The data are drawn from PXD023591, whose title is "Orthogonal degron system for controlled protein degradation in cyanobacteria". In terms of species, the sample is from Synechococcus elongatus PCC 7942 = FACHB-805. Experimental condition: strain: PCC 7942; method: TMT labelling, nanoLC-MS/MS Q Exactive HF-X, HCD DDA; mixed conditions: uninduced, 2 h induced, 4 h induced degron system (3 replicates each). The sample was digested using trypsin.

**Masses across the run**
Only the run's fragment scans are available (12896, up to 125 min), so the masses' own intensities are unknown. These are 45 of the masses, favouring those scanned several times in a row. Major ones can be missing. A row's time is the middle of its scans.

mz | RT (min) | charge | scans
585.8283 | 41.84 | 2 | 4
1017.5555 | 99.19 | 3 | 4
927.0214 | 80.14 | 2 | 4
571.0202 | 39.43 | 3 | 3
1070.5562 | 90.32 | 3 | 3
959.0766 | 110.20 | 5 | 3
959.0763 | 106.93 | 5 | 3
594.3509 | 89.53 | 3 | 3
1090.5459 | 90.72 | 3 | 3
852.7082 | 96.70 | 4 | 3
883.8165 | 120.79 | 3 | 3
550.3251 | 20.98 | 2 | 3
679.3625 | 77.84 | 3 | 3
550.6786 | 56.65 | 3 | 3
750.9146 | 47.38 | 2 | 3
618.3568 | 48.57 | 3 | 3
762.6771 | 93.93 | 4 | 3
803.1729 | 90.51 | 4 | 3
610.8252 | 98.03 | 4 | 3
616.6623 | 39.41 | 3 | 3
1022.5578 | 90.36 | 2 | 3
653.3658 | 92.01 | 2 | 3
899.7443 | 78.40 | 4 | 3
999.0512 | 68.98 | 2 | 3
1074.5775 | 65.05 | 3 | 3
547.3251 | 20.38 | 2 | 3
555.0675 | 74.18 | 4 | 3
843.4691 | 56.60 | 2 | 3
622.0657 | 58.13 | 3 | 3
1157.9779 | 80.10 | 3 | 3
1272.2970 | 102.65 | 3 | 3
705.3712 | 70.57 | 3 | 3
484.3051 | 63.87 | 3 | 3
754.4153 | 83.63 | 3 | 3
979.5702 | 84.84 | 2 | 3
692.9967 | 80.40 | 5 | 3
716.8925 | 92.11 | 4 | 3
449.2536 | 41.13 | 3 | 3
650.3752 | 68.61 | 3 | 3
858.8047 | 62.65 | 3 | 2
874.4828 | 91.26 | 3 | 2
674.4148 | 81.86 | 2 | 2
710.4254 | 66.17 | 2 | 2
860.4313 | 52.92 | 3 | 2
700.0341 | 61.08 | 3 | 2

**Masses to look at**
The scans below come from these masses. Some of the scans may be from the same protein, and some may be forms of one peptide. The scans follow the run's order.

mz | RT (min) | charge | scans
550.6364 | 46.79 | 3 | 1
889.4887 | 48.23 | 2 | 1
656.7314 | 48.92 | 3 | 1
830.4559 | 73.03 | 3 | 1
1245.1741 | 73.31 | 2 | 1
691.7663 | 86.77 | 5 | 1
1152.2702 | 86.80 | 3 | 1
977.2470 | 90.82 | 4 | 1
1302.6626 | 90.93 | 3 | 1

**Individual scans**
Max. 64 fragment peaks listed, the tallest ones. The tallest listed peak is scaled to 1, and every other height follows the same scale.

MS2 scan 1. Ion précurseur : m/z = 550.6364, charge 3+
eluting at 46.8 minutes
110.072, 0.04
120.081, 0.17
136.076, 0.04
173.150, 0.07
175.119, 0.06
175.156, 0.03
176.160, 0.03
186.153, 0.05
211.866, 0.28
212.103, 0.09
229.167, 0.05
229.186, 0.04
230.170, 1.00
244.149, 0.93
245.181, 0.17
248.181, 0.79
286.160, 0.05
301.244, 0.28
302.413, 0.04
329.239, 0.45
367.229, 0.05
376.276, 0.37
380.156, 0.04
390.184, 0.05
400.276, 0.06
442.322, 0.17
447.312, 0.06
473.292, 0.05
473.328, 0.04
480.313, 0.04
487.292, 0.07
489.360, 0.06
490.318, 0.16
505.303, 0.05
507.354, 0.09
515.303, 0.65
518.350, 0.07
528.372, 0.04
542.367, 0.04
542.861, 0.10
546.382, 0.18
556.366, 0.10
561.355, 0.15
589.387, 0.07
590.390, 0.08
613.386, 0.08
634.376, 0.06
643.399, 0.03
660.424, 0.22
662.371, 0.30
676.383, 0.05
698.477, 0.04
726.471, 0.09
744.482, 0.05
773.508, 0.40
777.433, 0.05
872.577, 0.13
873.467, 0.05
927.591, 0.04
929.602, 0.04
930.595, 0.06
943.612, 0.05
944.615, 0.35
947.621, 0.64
Peak labels: 376.276 -> y1 +K[TMT6plex], 490.318 -> y2 +N, 561.355 -> y3 +A, 676.383 -> y4 +D, 777.433 -> y5 +T, 329.239 -> b1 +[TMT6plex]-V, 400.276 -> b2 +A, 515.303 -> b3 +D, 662.371 -> b4 +F, 873.467 -> b6 +PN, 473.292 -> y2-NH3, 301.244 -> a1, 634.376 -> a4, 120.081 -> imm. F, 230.170 -> intact tag
ID: [TMT6plex]-VADFPNTDANK[TMT6plex]
Confidence in the match: 99%
Protein: Uncharacterized protein (Synpcc7942_2483, Q31KA6)

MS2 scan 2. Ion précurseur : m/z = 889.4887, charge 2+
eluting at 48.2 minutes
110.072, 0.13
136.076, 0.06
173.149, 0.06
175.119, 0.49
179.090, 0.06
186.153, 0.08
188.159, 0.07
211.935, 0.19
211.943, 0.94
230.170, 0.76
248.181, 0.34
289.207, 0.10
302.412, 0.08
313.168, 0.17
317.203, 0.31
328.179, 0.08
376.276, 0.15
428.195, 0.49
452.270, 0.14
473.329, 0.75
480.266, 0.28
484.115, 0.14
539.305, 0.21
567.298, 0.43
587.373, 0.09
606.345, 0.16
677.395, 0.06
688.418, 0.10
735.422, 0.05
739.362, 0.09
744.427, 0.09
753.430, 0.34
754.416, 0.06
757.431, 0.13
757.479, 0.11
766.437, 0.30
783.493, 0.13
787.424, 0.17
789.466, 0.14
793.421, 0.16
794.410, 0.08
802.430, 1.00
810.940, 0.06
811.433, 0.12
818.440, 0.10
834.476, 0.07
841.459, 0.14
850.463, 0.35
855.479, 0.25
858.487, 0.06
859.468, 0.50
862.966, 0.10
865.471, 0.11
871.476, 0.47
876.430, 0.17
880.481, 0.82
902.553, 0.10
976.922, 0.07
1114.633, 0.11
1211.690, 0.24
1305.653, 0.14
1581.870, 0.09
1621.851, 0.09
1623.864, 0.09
Peak labels: 376.276 -> y1 +K[TMT6plex], 473.329 -> y2 +P, 587.373 -> y3 +N, 688.418 -> y4 +T, 789.466 -> y5 +T, 902.553 -> y6 +L, 1114.633 -> y8 +PD, 1211.690 -> y9 +P, 606.345 -> y9²⁺, 317.203 -> b1 +[TMT6plex]-S, 480.266 -> b2 +Y, 567.298 -> b3 +S, 876.430 -> b6 +PPD, 1305.653 -> b10, 289.207 -> a1, 452.270 -> a2, 539.305 -> a3, 880.481 -> parent-H2O²⁺, 136.076 -> imm. Y, 230.170 -> intact tag
ID: [TMT6plex]-SYSPPDLTTNPK[TMT6plex]
Confidence in the match: 99%
Protein: Uncharacterized protein (Synpcc7942_2483, Q31KA6)

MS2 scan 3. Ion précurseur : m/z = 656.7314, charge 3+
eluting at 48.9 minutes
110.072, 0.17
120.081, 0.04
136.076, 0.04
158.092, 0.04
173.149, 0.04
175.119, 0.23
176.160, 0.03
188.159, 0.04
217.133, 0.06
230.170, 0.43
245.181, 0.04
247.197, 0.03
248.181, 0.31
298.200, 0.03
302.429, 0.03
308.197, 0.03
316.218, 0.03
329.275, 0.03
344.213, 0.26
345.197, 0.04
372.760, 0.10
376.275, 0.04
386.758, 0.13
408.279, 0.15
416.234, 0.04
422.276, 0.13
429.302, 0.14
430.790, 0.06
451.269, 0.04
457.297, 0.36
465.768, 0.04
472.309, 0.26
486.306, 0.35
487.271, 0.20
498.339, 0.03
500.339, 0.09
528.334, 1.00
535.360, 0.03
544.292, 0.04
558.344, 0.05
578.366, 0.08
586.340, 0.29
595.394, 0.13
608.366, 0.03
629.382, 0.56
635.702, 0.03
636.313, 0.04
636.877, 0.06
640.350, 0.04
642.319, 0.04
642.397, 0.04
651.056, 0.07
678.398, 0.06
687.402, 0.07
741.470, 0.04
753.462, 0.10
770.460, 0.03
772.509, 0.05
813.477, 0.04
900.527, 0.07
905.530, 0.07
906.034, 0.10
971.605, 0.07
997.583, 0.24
Peak labels: 175.119 -> y1 +R, 498.339 -> y4 +PLL, 595.394 -> y5 +P, 298.200 -> y5²⁺, 753.462 -> y7 +GT, 900.527 -> y8 +F, 997.583 -> y9 +P, 772.509 -> b3 +[TMT6plex]-K[TMT6plex]GQ, 386.758 -> b3²⁺, 422.276 -> b4²⁺ +A, 971.605 -> b5 +Q, 486.306 -> b5²⁺, 608.366 -> b7²⁺ +PF, 636.877 -> b8²⁺ +G, 687.402 -> b9²⁺ +T, 158.092 -> y1-NH3, 578.366 -> y5-NH3, 678.398 -> b9-H2O²⁺, 651.056 -> parent-NH3³⁺, 308.197 -> int PPL, 120.081 -> imm. F, 230.170 -> intact tag
ID: [TMT6plex]-K[TMT6plex]GQAQPFGTPPLLR
Confidence in the match: 99%
Protein: Uncharacterized protein (Synpcc7942_2483, Q31KA6)

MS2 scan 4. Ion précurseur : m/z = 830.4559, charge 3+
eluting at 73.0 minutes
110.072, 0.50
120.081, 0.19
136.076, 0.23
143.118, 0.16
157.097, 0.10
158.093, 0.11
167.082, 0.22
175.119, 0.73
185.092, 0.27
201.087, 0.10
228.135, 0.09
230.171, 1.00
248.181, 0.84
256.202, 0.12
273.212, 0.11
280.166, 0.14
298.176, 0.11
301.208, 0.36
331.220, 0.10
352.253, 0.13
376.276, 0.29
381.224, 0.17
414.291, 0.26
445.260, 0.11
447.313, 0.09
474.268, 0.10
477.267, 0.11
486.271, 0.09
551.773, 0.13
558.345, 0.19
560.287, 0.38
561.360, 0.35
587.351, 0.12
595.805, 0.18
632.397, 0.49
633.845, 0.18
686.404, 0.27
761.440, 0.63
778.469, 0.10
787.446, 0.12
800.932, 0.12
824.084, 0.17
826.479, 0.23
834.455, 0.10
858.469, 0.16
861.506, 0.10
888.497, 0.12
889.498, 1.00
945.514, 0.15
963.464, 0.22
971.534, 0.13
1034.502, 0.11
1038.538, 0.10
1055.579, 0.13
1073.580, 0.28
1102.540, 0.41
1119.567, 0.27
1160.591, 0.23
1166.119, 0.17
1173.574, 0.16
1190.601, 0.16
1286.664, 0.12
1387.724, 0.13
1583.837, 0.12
Peak labels: 175.119 -> y1 +R, 474.268 -> y4 +GIE, 587.351 -> y5 +I, 858.469 -> y8 +AAE, 1160.591 -> y11 +SQS, 1387.724 -> y13 +NL, 301.208 -> b1 +[TMT6plex]-A, 445.260 -> b3 +GS, 558.345 -> b4 +L, 686.404 -> b5 +Q, 787.446 -> b6 +T, 888.497 -> b7 +T, 158.093 -> y1-NH3, 1583.837 -> y15-H2O, 971.534 -> b8-H2O, 273.212 -> a1, 230.171 -> intact tag
ID: [TMT6plex]-AGSLQTTTINLSQSAAEIGIER
Confidence in the match: 99%
Protein: Uncharacterized protein (Synpcc7942_2483, Q31KA6)

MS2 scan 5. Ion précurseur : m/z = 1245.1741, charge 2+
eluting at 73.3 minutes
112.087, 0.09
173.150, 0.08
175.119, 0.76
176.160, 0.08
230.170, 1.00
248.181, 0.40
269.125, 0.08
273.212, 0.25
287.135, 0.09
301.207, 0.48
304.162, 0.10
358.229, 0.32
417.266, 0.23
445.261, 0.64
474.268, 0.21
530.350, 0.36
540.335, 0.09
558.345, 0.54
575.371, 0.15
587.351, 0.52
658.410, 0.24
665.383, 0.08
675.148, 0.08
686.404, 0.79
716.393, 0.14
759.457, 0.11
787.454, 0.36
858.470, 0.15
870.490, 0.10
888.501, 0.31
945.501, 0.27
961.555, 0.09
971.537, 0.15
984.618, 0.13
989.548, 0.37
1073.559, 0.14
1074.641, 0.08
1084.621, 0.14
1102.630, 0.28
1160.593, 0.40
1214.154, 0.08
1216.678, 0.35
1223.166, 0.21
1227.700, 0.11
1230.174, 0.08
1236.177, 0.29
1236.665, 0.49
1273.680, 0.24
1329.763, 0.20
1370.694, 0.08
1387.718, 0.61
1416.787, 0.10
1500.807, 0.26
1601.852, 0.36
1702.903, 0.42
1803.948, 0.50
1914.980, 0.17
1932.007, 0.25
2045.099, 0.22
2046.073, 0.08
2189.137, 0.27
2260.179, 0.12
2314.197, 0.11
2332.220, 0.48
Same neutral mass as scan 4, at another charge and at about the same time. The peaks in common include scan 4's b6, b7, y1, y4, y5, y8, y11 and y13.
Peak labels: 175.119 -> y1 +R, 304.162 -> y2 +E, 474.268 -> y4 +GI, 587.351 -> y5 +I, 716.393 -> y6 +E, 858.470 -> y8 +AA, 945.501 -> y9 +S, 1073.559 -> y10 +Q, 1160.593 -> y11 +S, 1273.680 -> y12 +L, 1387.718 -> y13 +N, 1500.807 -> y14 +I, 1601.852 -> y15 +T, 1803.948 -> y17 +TT, 1932.007 -> y18 +Q, 2045.099 -> y19 +L, 2189.137 -> y21 +GS, 301.207 -> b1 +[TMT6plex]-A, 358.229 -> b2 +G, 445.261 -> b3 +S, 558.345 -> b4 +L, 686.404 -> b5 +Q, 787.454 -> b6 +T, 888.501 -> b7 +T, 989.548 -> b8 +T, 1102.630 -> b9 +I, 1216.678 -> b10 +N, 1329.763 -> b11 +L, 1416.787 -> b12 +S, 287.135 -> y2-NH3, 1370.694 -> y13-NH3, 1914.980 -> y18-NH3, 540.335 -> b4-H2O, 870.490 -> b7-H2O, 971.537 -> b8-H2O, 1084.621 -> b9-H2O, 273.212 -> a1, 417.266 -> a3, 530.350 -> a4, 658.410 -> a5, 759.457 -> a6, 961.555 -> a8, 1074.641 -> a9, 1236.177 -> parent-H2O²⁺, 1236.665 -> parent-NH3²⁺, 112.087 -> imm. R-NH3, 230.170 -> intact tag
ID: [TMT6plex]-AGSLQTTTINLSQSAAEIGIER
Confidence in the match: 99%
Protein: Uncharacterized protein (Synpcc7942_2483, Q31KA6)

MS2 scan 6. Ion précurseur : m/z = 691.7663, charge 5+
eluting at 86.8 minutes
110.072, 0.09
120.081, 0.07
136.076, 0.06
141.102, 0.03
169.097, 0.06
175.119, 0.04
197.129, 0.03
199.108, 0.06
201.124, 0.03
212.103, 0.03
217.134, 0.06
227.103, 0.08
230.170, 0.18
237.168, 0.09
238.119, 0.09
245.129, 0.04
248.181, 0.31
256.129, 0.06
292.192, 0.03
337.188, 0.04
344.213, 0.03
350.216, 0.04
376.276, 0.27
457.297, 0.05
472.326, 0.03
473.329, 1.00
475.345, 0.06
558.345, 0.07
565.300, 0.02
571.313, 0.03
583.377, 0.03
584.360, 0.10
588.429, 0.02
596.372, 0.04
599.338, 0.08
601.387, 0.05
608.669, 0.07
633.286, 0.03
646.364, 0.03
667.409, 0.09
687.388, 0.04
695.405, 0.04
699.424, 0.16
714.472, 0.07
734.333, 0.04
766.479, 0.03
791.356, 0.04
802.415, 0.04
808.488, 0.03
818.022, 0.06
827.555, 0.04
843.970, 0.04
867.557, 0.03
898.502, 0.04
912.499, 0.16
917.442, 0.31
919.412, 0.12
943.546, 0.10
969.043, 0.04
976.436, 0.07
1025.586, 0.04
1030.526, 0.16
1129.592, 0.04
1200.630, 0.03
Peak labels: 376.276 -> y1 +K[TMT6plex], 473.329 -> y2 +P, 237.168 -> y2²⁺, 699.424 -> y4 +PE, 350.216 -> y4²⁺, 943.546 -> y6 +PF, 633.286 -> b3 +[TMT6plex]-DC[Carbamidomethyl]Q, 734.333 -> b4 +T, 791.356 -> b5 +G, 919.412 -> b6 +Q, 976.436 -> b7 +G, 584.360 -> y3-H2O, 1025.586 -> y7-NH3, 141.102 -> int PA-CO, 169.097 -> int PA, 197.129 -> int VP, 199.108 -> int PE-CO, 201.124 -> int TV, 212.103 -> int PN, 217.134 -> int PF-CO, 227.103 -> int PE, 238.119 -> int PAS-H2O, 245.129 -> int PF, 256.129 -> int PAS, 120.081 -> imm. F, 230.170 -> intact tag
ID: [TMT6plex]-DC[Carbamidomethyl]QTGQGPNSTVEGAVITLPASVPFPEPK[TMT6plex]
Confidence in the match: 90%
Protein: Uncharacterized protein (Synpcc7942_2483, Q31KA6)

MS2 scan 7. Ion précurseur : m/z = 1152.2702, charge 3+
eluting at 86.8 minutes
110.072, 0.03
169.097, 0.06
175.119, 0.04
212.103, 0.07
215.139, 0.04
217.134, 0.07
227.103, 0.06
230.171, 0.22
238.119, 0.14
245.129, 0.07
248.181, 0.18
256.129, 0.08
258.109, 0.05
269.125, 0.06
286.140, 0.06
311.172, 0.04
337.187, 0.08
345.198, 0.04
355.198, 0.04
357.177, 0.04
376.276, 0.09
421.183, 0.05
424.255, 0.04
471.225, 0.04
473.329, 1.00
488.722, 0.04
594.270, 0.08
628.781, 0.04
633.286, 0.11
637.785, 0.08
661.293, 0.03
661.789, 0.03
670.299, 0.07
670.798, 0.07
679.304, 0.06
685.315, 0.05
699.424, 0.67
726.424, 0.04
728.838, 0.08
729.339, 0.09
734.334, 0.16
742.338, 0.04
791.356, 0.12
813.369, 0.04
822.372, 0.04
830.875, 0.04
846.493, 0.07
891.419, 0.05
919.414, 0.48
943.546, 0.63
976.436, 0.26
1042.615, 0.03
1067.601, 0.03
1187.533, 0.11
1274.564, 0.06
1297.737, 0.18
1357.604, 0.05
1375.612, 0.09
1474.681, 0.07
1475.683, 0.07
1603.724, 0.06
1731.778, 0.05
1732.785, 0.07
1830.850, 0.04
The same neutral mass as scan 6, in a different charge state and at about the same time. The peaks in common include scan 6's b4, b5, b6, b7, y1, y2, y4 and y6.
Peak labels: 376.276 -> y1 +K[TMT6plex], 473.329 -> y2 +P, 699.424 -> y4 +PE, 846.493 -> y5 +F, 943.546 -> y6 +P, 1042.615 -> y7 +V, 1297.737 -> y10 +PAS, 345.198 -> b1 +[TMT6plex]-D, 633.286 -> b3 +C[Carbamidomethyl]Q, 734.334 -> b4 +T, 791.356 -> b5 +G, 919.414 -> b6 +Q, 976.436 -> b7 +G, 1187.533 -> b9 +PN, 1274.564 -> b10 +S, 1375.612 -> b11 +T, 1474.681 -> b12 +V, 1603.724 -> b13 +E, 1731.778 -> b15 +GA, 1830.850 -> b16 +V, 1357.604 -> b11-H2O, 891.419 -> a6, 169.097 -> int PA, 212.103 -> int PN, 215.139 -> int IT, 217.134 -> int PF-CO, 227.103 -> int PE, 238.119 -> int PAS-H2O, 245.129 -> int PF, 256.129 -> int PAS, 258.109 -> int EGA, 269.125 -> int GPN, 286.140 -> int VEG, 355.198 -> int PASV, 357.177 -> int VEGA, 471.225 -> int PFPE, 230.171 -> intact tag, 1475.683 -> b12 isotope, 1732.785 -> b15 isotope
ID: [TMT6plex]-DC[Carbamidomethyl]QTGQGPNSTVEGAVITLPASVPFPEPK[TMT6plex]
Confidence in the match: 99%
Protein: Uncharacterized protein (Synpcc7942_2483, Q31KA6)

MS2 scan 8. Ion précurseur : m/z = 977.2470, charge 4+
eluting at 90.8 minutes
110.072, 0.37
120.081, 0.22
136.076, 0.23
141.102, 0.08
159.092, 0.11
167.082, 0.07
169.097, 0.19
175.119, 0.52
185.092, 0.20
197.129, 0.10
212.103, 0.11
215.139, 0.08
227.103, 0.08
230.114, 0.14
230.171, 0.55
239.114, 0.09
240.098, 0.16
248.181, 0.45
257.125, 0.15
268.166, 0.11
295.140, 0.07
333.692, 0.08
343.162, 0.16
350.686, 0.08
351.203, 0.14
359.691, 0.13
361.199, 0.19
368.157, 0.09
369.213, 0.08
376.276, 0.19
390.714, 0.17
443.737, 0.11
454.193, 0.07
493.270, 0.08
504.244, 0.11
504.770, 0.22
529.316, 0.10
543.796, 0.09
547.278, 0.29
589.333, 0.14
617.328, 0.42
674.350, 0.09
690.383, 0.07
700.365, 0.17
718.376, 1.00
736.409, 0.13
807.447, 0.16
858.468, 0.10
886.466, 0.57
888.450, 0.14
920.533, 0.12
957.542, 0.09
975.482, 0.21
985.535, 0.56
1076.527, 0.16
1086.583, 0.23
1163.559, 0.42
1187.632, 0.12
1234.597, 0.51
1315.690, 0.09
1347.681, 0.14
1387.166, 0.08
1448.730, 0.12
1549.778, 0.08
Peak labels: 175.119 -> y1 +R, 361.199 -> y2 +W, 547.278 -> y3 +W, 888.450 -> y6 +NNI, 975.482 -> y7 +S, 1076.527 -> y8 +T, 1163.559 -> y9 +S, 1234.597 -> y10 +A, 1347.681 -> y11 +I, 674.350 -> y11²⁺, 1448.730 -> y12 +T, 1549.778 -> y13 +T, 504.244 -> b3 +[TMT6plex]-GC[Carbamidomethyl]G, 617.328 -> b4 +I, 718.376 -> b5 +T, 886.466 -> b7 +PA, 985.535 -> b8 +V, 1086.583 -> b9 +T, 1187.632 -> b10 +T, 1315.690 -> b11 +Q, 700.365 -> b5-H2O, 589.333 -> a4, 690.383 -> a5, 858.468 -> a7, 957.542 -> a8, 141.102 -> int PA-CO, 169.097 -> int PA, 197.129 -> int IT-H2O, 212.103 -> int TQ-H2O, 215.139 -> int IT, 230.114 -> int TQ, 257.125 -> int QQ, 268.166 -> int PAV, 343.162 -> int LND, 369.213 -> int GITP, 159.092 -> imm. W, 230.171 -> intact tag
ID: [TMT6plex]-GC[Carbamidomethyl]GITPAVTTQQQLNDLTAGTTTIASTSNNIWWR
Confidence in the match: 99%
Protein: Uncharacterized protein (Synpcc7942_2483, Q31KA6)

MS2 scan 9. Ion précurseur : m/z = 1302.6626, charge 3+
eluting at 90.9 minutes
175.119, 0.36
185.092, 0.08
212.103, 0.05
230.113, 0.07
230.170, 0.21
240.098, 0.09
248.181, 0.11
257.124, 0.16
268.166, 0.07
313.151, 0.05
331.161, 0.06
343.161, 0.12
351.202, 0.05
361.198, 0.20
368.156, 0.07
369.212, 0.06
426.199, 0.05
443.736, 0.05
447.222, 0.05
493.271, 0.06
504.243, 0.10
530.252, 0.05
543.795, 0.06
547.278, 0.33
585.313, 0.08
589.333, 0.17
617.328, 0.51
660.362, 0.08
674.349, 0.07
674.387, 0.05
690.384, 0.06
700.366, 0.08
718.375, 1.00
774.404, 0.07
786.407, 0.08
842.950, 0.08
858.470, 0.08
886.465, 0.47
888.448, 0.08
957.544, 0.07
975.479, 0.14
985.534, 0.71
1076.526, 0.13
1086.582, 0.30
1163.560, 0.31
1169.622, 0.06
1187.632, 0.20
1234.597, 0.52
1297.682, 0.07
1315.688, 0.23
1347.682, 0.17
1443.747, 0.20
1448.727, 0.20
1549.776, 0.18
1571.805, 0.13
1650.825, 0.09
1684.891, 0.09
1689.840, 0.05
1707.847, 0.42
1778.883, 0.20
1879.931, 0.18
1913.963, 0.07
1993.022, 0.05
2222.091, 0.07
Same neutral mass as scan 8, in a different charge state and at about the same time. The peaks in common include scan 8's y7, y8, y9, y10, y11, y11²⁺, y12 and y13.
Peak labels: 175.119 -> y1 +R, 361.198 -> y2 +W, 547.278 -> y3 +W, 660.362 -> y4 +I, 774.404 -> y5 +N, 888.448 -> y6 +N, 975.479 -> y7 +S, 1076.526 -> y8 +T, 1163.560 -> y9 +S, 1234.597 -> y10 +A, 1347.682 -> y11 +I, 674.349 -> y11²⁺, 1448.727 -> y12 +T, 1549.776 -> y13 +T, 1650.825 -> y14 +T, 1707.847 -> y15 +G, 1778.883 -> y16 +A, 1879.931 -> y17 +T, 1993.022 -> y18 +L, 2222.091 -> y20 +ND, 447.222 -> b2 +[TMT6plex]-GC[Carbamidomethyl], 504.243 -> b3 +G, 617.328 -> b4 +I, 718.375 -> b5 +T, 886.465 -> b7 +PA, 985.534 -> b8 +V, 1086.582 -> b9 +T, 1187.632 -> b10 +T, 1315.688 -> b11 +Q, 1443.747 -> b12 +Q, 1571.805 -> b13 +Q, 1684.891 -> b14 +L, 1913.963 -> b16 +ND, 530.252 -> y3-NH3, 1689.840 -> y15-H2O, 700.366 -> b5-H2O, 1169.622 -> b10-H2O, 1297.682 -> b11-H2O, 589.333 -> a4, 690.384 -> a5, 858.470 -> a7, 957.544 -> a8, 212.103 -> int TQ-H2O, 230.113 -> int TQ, 257.124 -> int QQ, 268.166 -> int PAV, 313.151 -> int TTQ-H2O, 331.161 -> int TTQ, 343.161 -> int LND, 369.212 -> int GITP, 230.170 -> intact tag
ID: [TMT6plex]-GC[Carbamidomethyl]GITPAVTTQQQLNDLTAGTTTIASTSNNIWWR
Confidence in the match: 99%
Protein: Uncharacterized protein (Synpcc7942_2483, Q31KA6)

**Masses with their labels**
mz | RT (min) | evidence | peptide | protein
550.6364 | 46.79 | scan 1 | [TMT6plex]-VADFPNTDANK[TMT6plex] | Uncharacterized protein (Q31KA6)
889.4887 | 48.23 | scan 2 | [TMT6plex]-SYSPPDLTTNPK[TMT6plex] | Uncharacterized protein (Q31KA6)
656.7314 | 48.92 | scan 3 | [TMT6plex]-K[TMT6plex]GQAQPFGTPPLLR | Uncharacterized protein (Q31KA6)
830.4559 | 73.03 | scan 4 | [TMT6plex]-AGSLQTTTINLSQSAAEIGIER | Uncharacterized protein (Q31KA6)
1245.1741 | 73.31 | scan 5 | [TMT6plex]-AGSLQTTTINLSQSAAEIGIER | Uncharacterized protein (Q31KA6)
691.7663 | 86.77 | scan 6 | [TMT6plex]-DC[Carbamidomethyl]QTGQGPNSTVEGAVITLPASVPFPEPK[TMT6plex] | Uncharacterized protein (Q31KA6)
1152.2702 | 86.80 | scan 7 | [TMT6plex]-DC[Carbamidomethyl]QTGQGPNSTVEGAVITLPASVPFPEPK[TMT6plex] | Uncharacterized protein (Q31KA6)
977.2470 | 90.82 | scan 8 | [TMT6plex]-GC[Carbamidomethyl]GITPAVTTQQQLNDLTAGTTTIASTSNNIWWR | Uncharacterized protein (Q31KA6)
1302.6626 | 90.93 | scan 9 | [TMT6plex]-GC[Carbamidomethyl]GITPAVTTQQQLNDLTAGTTTIASTSNNIWWR | Uncharacterized protein (Q31KA6)

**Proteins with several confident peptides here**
- Scans 1, 2, 3, 4, 5, 6, 7, 8 and 9: 6 peptides of Uncharacterized protein (Synpcc7942_2483, Q31KA6). These scans cover residues 55-76, 123-156, 159-170, 245-273 and 290-314 of its 494 residues.